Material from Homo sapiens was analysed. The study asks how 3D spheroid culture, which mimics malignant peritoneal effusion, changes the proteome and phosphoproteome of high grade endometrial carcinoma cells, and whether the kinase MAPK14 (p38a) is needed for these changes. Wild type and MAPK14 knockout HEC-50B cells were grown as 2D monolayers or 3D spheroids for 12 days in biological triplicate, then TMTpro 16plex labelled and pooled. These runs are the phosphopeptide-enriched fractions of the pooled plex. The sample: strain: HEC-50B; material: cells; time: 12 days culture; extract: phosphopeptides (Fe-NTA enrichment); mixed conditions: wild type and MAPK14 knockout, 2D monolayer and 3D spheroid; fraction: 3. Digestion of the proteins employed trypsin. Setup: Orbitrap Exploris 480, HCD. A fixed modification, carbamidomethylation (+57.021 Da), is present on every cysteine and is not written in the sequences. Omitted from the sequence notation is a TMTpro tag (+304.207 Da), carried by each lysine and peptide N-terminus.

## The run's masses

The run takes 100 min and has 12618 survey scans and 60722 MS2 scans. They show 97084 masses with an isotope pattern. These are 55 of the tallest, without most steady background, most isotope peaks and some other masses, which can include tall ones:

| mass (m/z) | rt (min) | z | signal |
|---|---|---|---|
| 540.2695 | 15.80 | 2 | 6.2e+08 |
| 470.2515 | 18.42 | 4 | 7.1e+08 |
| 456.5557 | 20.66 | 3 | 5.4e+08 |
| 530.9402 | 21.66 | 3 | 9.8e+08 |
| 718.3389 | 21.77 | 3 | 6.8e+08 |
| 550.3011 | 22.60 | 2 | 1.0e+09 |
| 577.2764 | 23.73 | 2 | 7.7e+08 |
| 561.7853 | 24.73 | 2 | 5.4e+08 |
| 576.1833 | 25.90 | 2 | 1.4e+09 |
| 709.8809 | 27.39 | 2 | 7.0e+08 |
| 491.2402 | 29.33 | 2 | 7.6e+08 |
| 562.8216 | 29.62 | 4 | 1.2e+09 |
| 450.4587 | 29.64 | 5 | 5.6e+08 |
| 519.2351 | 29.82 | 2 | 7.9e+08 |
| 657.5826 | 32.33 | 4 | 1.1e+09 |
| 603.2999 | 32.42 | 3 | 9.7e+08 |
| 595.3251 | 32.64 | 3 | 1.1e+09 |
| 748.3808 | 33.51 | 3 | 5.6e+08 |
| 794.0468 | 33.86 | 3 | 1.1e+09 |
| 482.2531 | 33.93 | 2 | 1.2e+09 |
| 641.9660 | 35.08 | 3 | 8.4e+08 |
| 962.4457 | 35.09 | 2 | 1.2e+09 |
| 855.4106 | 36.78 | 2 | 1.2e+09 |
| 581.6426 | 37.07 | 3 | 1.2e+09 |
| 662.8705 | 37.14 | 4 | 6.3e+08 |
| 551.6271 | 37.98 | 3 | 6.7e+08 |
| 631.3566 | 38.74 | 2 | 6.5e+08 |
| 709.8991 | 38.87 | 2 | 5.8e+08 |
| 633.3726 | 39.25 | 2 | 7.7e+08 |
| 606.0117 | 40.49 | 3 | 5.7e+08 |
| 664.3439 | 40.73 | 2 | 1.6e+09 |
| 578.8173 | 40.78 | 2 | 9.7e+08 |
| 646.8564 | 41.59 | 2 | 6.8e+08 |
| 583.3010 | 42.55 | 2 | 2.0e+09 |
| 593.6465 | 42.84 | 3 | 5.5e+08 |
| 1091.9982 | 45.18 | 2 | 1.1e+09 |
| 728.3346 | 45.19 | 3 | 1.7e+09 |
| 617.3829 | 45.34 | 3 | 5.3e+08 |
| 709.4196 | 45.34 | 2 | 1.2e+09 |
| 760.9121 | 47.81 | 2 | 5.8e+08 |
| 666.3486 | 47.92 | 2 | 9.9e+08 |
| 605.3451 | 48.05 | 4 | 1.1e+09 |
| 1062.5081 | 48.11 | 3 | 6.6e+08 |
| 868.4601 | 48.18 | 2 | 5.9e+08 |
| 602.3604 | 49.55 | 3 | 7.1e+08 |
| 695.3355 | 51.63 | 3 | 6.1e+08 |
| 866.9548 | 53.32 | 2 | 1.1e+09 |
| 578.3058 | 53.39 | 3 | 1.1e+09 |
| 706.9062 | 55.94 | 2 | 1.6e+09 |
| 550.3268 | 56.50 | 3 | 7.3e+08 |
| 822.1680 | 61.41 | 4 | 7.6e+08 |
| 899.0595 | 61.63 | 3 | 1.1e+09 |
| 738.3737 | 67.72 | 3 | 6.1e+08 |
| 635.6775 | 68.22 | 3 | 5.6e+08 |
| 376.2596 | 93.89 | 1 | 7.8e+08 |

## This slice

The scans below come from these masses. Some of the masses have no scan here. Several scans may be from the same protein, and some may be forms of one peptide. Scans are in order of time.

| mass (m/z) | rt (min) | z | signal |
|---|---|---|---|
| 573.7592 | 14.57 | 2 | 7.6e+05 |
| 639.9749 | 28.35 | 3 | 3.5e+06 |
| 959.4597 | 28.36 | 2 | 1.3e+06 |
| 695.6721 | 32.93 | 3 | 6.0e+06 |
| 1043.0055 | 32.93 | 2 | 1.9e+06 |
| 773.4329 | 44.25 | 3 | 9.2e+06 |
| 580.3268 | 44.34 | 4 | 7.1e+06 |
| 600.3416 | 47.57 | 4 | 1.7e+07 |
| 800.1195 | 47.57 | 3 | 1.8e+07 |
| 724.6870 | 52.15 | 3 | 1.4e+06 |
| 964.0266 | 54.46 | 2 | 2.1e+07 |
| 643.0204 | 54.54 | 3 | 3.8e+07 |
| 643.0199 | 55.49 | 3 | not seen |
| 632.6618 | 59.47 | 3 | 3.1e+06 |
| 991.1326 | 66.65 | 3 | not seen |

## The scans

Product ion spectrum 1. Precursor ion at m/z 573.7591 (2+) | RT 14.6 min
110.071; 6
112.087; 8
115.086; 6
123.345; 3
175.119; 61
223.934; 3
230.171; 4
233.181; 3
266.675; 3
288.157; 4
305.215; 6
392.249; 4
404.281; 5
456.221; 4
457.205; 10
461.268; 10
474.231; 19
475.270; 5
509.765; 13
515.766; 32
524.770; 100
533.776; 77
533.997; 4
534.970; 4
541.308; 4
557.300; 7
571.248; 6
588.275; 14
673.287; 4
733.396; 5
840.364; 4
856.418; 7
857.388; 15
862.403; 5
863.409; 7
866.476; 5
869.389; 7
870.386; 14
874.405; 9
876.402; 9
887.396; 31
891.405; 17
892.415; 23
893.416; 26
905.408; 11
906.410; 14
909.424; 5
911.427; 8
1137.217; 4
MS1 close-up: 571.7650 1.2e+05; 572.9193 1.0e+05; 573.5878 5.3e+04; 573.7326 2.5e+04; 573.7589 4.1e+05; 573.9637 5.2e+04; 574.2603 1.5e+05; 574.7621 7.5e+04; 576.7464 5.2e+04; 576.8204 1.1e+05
Sequence: SS[+79.9663]NPSDR (95%)
Protein: RNA-binding motif protein, X-linked 2 (RBMX2, Q9Y388)
Assignments:
| m/z | ion |
|---|---|
| 112.087 | imm(R-NH3) |
| 175.119 | y1 |
| 305.215 | tag ion |
| 392.249 | b1 |
| 456.221 | y4-H2O |
| 457.205 | y4-NH3 |
| 461.268 | b2-H3PO4 |
| 474.231 | y4 |
| 524.770 | p-H3PO4++ |
| 571.248 | y5-NH3 |
| 588.275 | y5 |
| 673.287 | b3 |

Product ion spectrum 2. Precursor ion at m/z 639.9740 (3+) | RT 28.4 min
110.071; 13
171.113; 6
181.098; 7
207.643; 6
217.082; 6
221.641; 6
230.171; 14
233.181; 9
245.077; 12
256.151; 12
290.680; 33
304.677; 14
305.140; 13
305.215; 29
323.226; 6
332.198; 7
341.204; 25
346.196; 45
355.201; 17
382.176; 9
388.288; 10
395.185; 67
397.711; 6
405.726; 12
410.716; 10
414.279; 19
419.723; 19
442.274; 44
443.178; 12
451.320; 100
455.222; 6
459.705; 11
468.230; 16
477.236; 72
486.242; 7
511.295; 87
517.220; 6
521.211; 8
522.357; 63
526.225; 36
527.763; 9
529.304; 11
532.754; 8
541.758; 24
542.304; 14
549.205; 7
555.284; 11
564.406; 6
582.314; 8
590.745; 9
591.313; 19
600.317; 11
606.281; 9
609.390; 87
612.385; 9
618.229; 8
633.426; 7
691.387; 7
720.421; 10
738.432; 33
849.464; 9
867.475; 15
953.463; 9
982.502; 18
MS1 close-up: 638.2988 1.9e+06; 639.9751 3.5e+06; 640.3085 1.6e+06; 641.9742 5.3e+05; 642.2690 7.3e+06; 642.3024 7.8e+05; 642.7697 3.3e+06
Sequence: HS[+79.9663]PTEDEESAK (98%)
Protein: Microtubule-associated protein 1B (MAP1B, P46821)
Assignments:
| m/z | ion |
|---|---|
| 110.071 | imm(H) |
| 217.082 | int(ES) |
| 221.641 | b1++ |
| 245.077 | int(ED) |
| 256.151 | b2-H3PO4++ |
| 304.677 | b3-H3PO4++ |
| 305.140 | b2++ |
| 305.215 | tag ion |
| 355.201 | b4-H3PO4++ |
| 395.185 | b4-H2O++ |
| 414.279 | a1 |
| 419.723 | b5-H3PO4++ |
| 442.274 | b1 |
| 443.178 | int(PTED) |
| 451.320 | y1 |
| 459.705 | b5-H2O++ |
| 477.236 | b6-H3PO4++ |
| 511.295 | b2-H3PO4 |
| 517.220 | b6-H2O++ |
| 522.357 | y2 |
| 526.225 | b6++ |
| 541.758 | b7-H3PO4++ |
| 590.745 | b7++ |
| 606.281 | b8-H3PO4++ |
| 609.390 | y3 |
| 720.421 | y4-H2O |
| 738.432 | y4 |
| 849.464 | y5-H2O |
| 867.475 | y5 |
| 953.463 | b6-H3PO4 |
| 982.502 | y6 |

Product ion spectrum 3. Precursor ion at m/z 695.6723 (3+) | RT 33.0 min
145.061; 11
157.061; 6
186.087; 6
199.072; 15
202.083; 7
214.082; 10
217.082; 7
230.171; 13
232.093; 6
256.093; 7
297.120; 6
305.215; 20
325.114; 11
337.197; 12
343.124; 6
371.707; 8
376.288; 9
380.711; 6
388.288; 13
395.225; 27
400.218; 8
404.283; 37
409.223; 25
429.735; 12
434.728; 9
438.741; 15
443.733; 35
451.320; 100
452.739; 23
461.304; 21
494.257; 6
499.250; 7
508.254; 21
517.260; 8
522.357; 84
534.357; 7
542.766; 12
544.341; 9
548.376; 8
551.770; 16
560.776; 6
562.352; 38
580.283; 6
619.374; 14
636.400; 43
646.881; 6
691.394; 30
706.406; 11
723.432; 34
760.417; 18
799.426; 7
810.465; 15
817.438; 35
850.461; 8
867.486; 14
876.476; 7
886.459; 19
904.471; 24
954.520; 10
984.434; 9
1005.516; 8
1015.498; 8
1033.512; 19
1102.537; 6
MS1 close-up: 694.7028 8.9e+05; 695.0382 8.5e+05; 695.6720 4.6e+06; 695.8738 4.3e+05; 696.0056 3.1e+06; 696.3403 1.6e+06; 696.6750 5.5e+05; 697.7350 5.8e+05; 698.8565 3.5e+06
Sequence: VGTES[+79.9663]GSESGSSNAK (99%)
Protein: Small ribosomal subunit protein bS1m (MRPS28, Q9Y2Q9)
Assignments:
| m/z | ion |
|---|---|
| 145.061 | int(GS) |
| 186.087 | int(NA) |
| 199.072 | int(SE-H2O) |
| 202.083 | int(SN) |
| 214.082 | int(SGS-H2O) |
| 217.082 | int(SE) |
| 232.093 | int(SGS) |
| 305.215 | tag ion |
| 376.288 | a1 |
| 404.283 | b1 |
| 451.320 | y1 |
| 461.304 | b2 |
| 522.357 | y2 |
| 534.357 | a3 |
| 544.341 | b3-H2O |
| 562.352 | b3 |
| 619.374 | y3-NH3 |
| 636.400 | y3 |
| 691.394 | b4 |
| 706.406 | y4-NH3 |
| 723.432 | y4 |
| 760.417 | b5-H3PO4 |
| 810.465 | y5 |
| 817.438 | b6-H3PO4 |
| 850.461 | y6-NH3 |
| 867.486 | y6 |
| 904.471 | b7-H3PO4 |
| 954.520 | y7 |
| 984.434 | b7-H2O |
| 1033.512 | b8-H3PO4 |

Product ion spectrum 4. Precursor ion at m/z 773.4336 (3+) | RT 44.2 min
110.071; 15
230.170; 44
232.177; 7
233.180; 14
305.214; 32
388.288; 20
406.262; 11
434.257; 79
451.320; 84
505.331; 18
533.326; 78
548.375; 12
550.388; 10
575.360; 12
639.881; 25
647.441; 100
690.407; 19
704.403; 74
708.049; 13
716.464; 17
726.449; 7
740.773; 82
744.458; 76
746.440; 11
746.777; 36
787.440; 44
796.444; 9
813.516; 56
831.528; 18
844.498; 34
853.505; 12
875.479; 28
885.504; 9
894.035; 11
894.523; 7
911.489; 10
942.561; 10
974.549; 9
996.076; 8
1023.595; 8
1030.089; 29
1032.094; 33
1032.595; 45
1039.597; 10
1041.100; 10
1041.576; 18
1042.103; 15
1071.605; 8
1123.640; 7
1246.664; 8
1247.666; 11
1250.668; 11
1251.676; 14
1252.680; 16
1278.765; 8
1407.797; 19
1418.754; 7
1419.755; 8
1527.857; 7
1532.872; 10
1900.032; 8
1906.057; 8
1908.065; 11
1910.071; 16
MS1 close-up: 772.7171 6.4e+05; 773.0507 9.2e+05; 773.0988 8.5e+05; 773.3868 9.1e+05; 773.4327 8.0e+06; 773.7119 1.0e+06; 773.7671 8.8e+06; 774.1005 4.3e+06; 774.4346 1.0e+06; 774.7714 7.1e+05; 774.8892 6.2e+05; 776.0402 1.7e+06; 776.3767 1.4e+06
Sequence: EVPSKEEPS[+79.9663]PVK (99%)
Protein: Microtubule-associated protein 1B (MAP1B, P46821)
Assignments:
| m/z | ion |
|---|---|
| 305.214 | tag ion |
| 406.262 | a1 |
| 434.257 | b1 |
| 451.320 | y1 |
| 505.331 | a2 |
| 533.326 | b2 |
| 550.388 | y2 |
| 575.360 | b5++ |
| 639.881 | b6++ |
| 647.441 | y3 |
| 704.403 | b7++ |
| 716.464 | y4-H3PO4 |
| 740.773 | p-H3PO4+++ |
| 746.440 | int(PSKE) |
| 787.440 | b9-H3PO4++ |
| 813.516 | y5-H3PO4 |
| 844.498 | y10-H3PO4++ |
| 875.479 | int(PSKEE) |
| 885.504 | b11-H3PO4++ |
| 894.035 | y11-H3PO4++ |
| 911.489 | y5 |
| 942.561 | y6-H3PO4 |
| 1071.605 | y7-H3PO4 |
| 1278.765 | b6 |
| 1407.797 | b7 |

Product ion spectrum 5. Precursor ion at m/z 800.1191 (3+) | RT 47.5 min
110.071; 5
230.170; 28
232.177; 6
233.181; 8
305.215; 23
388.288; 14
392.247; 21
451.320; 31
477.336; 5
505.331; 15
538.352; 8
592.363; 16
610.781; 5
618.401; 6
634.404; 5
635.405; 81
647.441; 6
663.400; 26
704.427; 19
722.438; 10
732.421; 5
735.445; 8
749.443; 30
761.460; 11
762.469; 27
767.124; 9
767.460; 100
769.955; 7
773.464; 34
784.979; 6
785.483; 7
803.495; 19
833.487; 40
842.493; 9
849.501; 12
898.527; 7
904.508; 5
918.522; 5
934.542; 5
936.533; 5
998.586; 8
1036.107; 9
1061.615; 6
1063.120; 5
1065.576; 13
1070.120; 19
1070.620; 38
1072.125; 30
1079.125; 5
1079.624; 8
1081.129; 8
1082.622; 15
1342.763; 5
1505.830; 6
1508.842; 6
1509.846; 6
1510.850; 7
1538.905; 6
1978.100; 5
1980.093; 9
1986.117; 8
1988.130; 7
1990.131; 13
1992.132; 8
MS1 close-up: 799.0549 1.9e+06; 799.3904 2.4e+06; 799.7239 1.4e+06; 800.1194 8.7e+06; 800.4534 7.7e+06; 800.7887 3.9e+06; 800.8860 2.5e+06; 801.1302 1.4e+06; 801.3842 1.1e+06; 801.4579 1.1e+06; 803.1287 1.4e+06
Sequence: SISAVSSEKVS[+79.9663]PSK (99%)
Protein: Microtubule-associated protein 1B (MAP1B, P46821)
Assignments:
| m/z | ion |
|---|---|
| 305.215 | tag ion |
| 392.247 | b1 |
| 451.320 | y1 |
| 477.336 | a2 |
| 505.331 | b2 |
| 538.352 | y2 |
| 592.363 | b3 |
| 618.401 | y6-H3PO4++ |
| 635.405 | y3 |
| 663.400 | b4 |
| 704.427 | y4-H3PO4 |
| 749.443 | b9++ |
| 762.469 | b5 |
| 767.460 | p-H3PO4+++ |
| 769.955 | y9-H3PO4++ |
| 803.495 | y5-H3PO4 |
| 833.487 | b11-H3PO4++ |
| 849.501 | b6 |
| 898.527 | y12-H3PO4++ |
| 918.522 | b7-H2O |
| 936.533 | b7 |
| 1065.576 | b8 |
| 1538.905 | y9-H3PO4 |

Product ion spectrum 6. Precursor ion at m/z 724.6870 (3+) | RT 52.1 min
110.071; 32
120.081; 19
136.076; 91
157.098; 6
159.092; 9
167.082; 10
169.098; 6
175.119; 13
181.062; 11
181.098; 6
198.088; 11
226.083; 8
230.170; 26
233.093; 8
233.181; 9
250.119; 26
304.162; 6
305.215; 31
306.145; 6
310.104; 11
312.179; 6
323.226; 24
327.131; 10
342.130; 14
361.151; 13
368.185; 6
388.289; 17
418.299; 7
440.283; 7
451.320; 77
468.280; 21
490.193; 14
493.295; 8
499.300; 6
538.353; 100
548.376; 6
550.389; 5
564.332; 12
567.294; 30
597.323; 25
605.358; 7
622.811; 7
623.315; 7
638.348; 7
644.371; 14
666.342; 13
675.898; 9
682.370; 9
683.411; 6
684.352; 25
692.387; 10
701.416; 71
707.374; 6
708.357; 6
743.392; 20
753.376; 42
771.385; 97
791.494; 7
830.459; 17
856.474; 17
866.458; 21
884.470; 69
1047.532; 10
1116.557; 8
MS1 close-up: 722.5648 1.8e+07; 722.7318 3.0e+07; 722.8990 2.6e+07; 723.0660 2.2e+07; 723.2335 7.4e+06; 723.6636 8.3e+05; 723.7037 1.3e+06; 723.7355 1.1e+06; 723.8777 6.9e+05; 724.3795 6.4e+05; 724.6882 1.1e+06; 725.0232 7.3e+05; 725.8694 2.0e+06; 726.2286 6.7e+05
Sequence: YESSLYS[+79.9663]QEYSK (99%)
Protein: Microtubule-associated protein 1B (MAP1B, P46821)
Assignments:
| m/z | ion |
|---|---|
| 136.076 | imm(Y) |
| 305.215 | tag ion |
| 440.283 | a1 |
| 451.320 | y1 |
| 468.280 | b1 |
| 538.353 | y2 |
| 597.323 | b2 |
| 666.342 | b3-H2O |
| 683.411 | y3-H2O |
| 684.352 | b3 |
| 701.416 | y3 |
| 743.392 | a4 |
| 753.376 | b4-H2O |
| 771.385 | b4 |
| 830.459 | y4 |
| 856.474 | a5 |
| 866.458 | b5-H2O |
| 884.470 | b5 |
| 1047.532 | b6 |
| 1116.557 | b7-H3PO4 |

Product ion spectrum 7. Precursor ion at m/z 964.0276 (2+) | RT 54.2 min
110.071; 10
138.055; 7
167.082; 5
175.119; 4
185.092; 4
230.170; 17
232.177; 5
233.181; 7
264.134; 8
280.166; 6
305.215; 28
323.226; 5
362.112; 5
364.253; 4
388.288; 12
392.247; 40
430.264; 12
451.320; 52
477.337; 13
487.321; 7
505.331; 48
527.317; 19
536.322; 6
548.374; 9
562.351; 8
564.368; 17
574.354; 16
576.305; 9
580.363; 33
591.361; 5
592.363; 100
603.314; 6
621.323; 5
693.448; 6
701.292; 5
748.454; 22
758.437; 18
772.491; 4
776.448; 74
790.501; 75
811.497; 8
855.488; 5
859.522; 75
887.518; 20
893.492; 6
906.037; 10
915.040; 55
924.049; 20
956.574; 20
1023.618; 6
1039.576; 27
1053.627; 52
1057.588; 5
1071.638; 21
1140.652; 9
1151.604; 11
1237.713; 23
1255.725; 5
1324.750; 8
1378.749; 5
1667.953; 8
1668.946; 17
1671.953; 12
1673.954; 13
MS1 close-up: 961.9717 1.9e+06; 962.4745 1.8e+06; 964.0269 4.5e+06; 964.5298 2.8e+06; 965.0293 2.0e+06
Sequence: SLSPSPPS[+79.9663]PLEK (99%)
Protein: Microtubule-associated protein 1B (MAP1B, P46821)
Assignments:
| m/z | ion |
|---|---|
| 167.082 | int(SP-H2O) |
| 185.092 | int(SP) |
| 305.215 | tag ion |
| 362.112 | int(PPS[+79.9663]) |
| 364.253 | a1 |
| 392.247 | b1 |
| 451.320 | y1 |
| 477.337 | a2 |
| 487.321 | b2-H2O |
| 505.331 | b2 |
| 527.317 | y7-H3PO4++ |
| 562.351 | y2-H2O |
| 564.368 | a3 |
| 574.354 | b3-H2O |
| 576.305 | y7++ |
| 580.363 | y2 |
| 592.363 | b3 |
| 693.448 | y3 |
| 701.292 | int(PPS[+79.9663]PLE) |
| 748.454 | a5 |
| 758.437 | b5-H2O |
| 772.491 | y4-H2O |
| 776.448 | b5 |
| 790.501 | y4 |
| 855.488 | b6-H2O |
| 859.522 | y5-H3PO4 |
| 915.040 | p-H3PO4++ |
| 956.574 | y6-H3PO4 |
| 1039.576 | b8-H3PO4 |
| 1053.627 | y7-H3PO4 |
| 1140.652 | y8-H3PO4 |
| 1151.604 | y7 |
| 1237.713 | y9-H3PO4 |
| 1324.750 | y10-H3PO4 |
| 1378.749 | b11-H3PO4 |

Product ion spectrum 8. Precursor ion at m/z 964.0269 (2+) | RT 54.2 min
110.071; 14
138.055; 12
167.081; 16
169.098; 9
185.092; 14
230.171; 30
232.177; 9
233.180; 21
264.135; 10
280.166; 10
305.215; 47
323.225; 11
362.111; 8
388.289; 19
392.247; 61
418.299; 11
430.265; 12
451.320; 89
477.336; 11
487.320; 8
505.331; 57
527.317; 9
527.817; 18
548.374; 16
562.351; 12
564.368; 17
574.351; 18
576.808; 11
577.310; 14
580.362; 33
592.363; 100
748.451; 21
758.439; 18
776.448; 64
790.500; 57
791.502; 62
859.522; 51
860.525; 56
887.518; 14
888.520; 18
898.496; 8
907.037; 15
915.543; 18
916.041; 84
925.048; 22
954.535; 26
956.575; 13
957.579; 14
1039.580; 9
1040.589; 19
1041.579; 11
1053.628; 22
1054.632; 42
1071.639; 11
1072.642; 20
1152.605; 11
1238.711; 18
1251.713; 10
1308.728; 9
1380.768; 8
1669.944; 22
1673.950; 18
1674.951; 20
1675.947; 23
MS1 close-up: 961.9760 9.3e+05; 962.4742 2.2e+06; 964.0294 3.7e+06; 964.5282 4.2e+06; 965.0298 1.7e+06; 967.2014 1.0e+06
Same precursor as scan 7 and at about the same time. Shared peaks include scan 7's b1, b2, b3, b5, y1, y2 and y4.
Sequence: SLSPSPPS[+79.9663]PLEK (99%)
Protein: Microtubule-associated protein 1B (MAP1B, P46821)
Assignments:
| m/z | ion |
|---|---|
| 167.081 | int(SP-H2O) |
| 185.092 | int(SP) |
| 305.215 | tag ion |
| 362.111 | int(PPS[+79.9663]) |
| 392.247 | b1 |
| 451.320 | y1 |
| 477.336 | a2 |
| 487.320 | b2-H2O |
| 505.331 | b2 |
| 527.317 | y7-H3PO4++ |
| 562.351 | y2-H2O |
| 564.368 | a3 |
| 574.351 | b3-H2O |
| 580.362 | y2 |
| 592.363 | b3 |
| 748.451 | a5 |
| 758.439 | b5-H2O |
| 776.448 | b5 |
| 790.500 | y4 |
| 859.522 | y5-H3PO4 |
| 860.525 | y5-H3PO4 iso1 |
| 956.575 | y6-H3PO4 |
| 957.579 | y6-H3PO4 iso1 |
| 1039.580 | b8-H3PO4 |
| 1053.628 | y7-H3PO4 |

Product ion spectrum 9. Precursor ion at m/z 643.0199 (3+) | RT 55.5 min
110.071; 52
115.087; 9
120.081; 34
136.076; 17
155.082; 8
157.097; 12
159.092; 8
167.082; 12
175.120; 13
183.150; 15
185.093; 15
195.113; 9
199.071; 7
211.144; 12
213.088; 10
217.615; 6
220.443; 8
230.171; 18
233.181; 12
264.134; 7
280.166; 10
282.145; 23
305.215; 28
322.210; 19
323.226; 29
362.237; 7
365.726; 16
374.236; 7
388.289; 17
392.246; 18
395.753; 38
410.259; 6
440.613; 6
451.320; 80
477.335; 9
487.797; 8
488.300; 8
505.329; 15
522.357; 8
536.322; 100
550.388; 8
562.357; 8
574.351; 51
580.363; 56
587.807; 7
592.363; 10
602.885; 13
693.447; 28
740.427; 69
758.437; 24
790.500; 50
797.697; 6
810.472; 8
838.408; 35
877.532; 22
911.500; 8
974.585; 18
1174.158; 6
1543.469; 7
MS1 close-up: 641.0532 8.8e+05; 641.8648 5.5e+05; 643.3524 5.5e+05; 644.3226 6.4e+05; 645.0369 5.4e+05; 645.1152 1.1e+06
The same neutral mass as scan 8, in a different charge state. A modification may sit on another residue here, which would move the fragments between the two sites. Shared peaks include scan 8's b1, b2, y1, y2 and y4.
Sequence: SLS[+79.9663]PSPPSPLEK (70%) or SLSPS[+79.9663]PPSPLEK (30%)
Protein: Microtubule-associated protein 1B (MAP1B, P46821)
Assignments (best match):
| m/z | ion |
|---|---|
| 157.097 | int(PS-CO) |
| 167.082 | int(PS-H2O) |
| 183.150 | int(PL-CO) |
| 185.093 | int(PS) |
| 195.113 | int(PP) |
| 211.144 | int(PL) |
| 264.134 | int(PSP-H2O) |
| 282.145 | int(PSP) |
| 305.215 | tag ion |
| 392.246 | b1 |
| 395.753 | y4++ |
| 451.320 | y1 |
| 477.335 | a2 |
| 487.797 | y6++ |
| 488.300 | y6++ iso1 |
| 505.329 | b2 |
| 536.322 | y7++ |
| 562.357 | y2-H2O |
| 574.351 | b3-H3PO4 |
| 580.363 | y2 |
| 693.447 | y3 |
| 758.437 | b5-H3PO4 |
| 790.500 | y4 |
| 838.408 | b5-H2O |
| 877.532 | y5 |
| 974.585 | y6 |

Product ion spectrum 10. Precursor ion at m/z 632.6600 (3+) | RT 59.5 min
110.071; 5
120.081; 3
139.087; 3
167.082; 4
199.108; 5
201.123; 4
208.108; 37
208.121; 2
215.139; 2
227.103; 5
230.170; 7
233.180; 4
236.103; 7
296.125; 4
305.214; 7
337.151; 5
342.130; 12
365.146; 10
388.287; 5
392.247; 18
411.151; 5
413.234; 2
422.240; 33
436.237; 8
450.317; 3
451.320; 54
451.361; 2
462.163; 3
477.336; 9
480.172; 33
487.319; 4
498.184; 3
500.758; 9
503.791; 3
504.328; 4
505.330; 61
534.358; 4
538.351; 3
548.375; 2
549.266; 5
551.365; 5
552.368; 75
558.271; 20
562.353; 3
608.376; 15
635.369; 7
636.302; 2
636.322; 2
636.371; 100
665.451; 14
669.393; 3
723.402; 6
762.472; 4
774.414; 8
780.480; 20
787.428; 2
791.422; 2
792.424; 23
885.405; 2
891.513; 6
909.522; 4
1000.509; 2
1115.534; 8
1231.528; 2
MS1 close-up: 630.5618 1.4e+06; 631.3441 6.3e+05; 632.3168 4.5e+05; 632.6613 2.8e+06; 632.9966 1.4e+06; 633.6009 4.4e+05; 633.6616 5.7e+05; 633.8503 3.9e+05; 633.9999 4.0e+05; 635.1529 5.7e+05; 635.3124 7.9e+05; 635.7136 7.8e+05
Sequence: SLMSS[+79.9663]PEDLTK (99%)
Protein: Microtubule-associated protein 1B (MAP1B, P46821)
Assignments:
| m/z | ion |
|---|---|
| 199.108 | int(PE-CO) |
| 215.139 | int(LT) |
| 227.103 | int(PE) |
| 305.214 | tag ion |
| 342.130 | int(PED) |
| 392.247 | b1 |
| 451.320 | y1 |
| 477.336 | a2 |
| 487.319 | b2-H2O |
| 503.791 | y6++ |
| 505.330 | b2 |
| 534.358 | y2-H2O |
| 552.368 | y2 |
| 608.376 | a3 |
| 636.371 | b3 |
| 665.451 | y3 |
| 723.402 | b4 |
| 762.472 | y4-H2O |
| 780.480 | y4 |
| 792.424 | b5-H3PO4 |
| 891.513 | y5-H2O |
| 909.522 | y5 |
| 1231.528 | b8 |

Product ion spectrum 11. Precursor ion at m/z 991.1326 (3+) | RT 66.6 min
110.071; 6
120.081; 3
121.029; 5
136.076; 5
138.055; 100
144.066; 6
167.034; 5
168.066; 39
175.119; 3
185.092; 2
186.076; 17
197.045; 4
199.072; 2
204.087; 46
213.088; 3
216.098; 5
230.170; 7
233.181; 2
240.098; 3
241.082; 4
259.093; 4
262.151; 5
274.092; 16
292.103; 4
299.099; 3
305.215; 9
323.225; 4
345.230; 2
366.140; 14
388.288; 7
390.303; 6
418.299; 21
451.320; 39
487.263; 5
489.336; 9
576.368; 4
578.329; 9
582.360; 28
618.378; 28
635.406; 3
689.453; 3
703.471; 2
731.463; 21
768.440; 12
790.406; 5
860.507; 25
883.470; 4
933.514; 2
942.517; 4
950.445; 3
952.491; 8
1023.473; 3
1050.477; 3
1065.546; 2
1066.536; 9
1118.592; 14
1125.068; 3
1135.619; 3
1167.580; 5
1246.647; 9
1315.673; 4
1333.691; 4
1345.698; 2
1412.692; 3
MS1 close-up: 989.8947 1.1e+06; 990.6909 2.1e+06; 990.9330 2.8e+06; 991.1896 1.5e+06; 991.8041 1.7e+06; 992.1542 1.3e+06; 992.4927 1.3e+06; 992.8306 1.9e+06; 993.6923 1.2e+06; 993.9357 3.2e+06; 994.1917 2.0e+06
Sequence: IAELEEEQSQGSTTNS[+79.9663]DWMK (98%)
Protein: Microtubule-associated protein 1B (MAP1B, P46821)
Assignments:
| m/z | ion |
|---|---|
| 305.215 | tag ion |
| 390.303 | a1 |
| 418.299 | b1 |
| 451.320 | y1 |
| 489.336 | b2 |
| 582.360 | y2 |
| 618.378 | b3 |
| 703.471 | a4 |
| 731.463 | b4 |
| 768.440 | y3 |
| 860.507 | b5 |
| 883.470 | y4 |
| 952.491 | y5-H3PO4 |
| 1066.536 | y6-H3PO4 |
| 1118.592 | b7 |
| 1167.580 | y7-H3PO4 |
| 1246.647 | b8 |
| 1315.673 | b9-H2O |
| 1333.691 | b9 |
| 1412.692 | y10-H3PO4 |

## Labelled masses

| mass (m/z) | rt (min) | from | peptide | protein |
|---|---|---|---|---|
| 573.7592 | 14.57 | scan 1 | SS[+79.9663]NPSDR | RBMX2 |
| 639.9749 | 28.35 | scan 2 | HS[+79.9663]PTEDEESAK | MAP1B |
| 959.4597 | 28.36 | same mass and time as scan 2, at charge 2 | HS[+79.9663]PTEDEESAK | MAP1B |
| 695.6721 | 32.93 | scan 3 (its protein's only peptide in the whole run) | VGTES[+79.9663]GSESGSSNAK | MRPS28 (rests on one peptide) |
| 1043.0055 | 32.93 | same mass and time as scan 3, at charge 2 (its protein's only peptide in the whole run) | VGTES[+79.9663]GSESGSSNAK | MRPS28 (rests on one peptide) |
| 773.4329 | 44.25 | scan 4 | EVPSKEEPS[+79.9663]PVK | MAP1B |
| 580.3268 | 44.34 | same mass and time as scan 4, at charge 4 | EVPSKEEPS[+79.9663]PVK | MAP1B |
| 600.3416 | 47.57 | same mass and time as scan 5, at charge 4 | SISAVSSEKVS[+79.9663]PSK | MAP1B |
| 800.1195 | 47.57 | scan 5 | SISAVSSEKVS[+79.9663]PSK | MAP1B |
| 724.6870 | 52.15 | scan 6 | YESSLYS[+79.9663]QEYSK | MAP1B |
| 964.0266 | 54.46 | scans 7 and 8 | SLSPSPPS[+79.9663]PLEK | MAP1B |
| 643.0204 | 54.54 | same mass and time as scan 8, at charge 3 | SLSPSPPS[+79.9663]PLEK | MAP1B |
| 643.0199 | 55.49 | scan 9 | SLS[+79.9663]PSPPSPLEK (site uncertain) | MAP1B |
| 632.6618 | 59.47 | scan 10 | SLMSS[+79.9663]PEDLTK | MAP1B |
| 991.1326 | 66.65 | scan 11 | IAELEEEQSQGSTTNS[+79.9663]DWMK | MAP1B |

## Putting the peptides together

- Scans 2, 4, 5, 6, 7, 8, 9, 10 and 11: 7 peptides of Microtubule-associated protein 1B (MAP1B, P46821). These scans cover residues 328-347, 606-617, 828-838, 969-979, 1165-1176, 1242-1255 and 1258-1269 of its 2468 residues.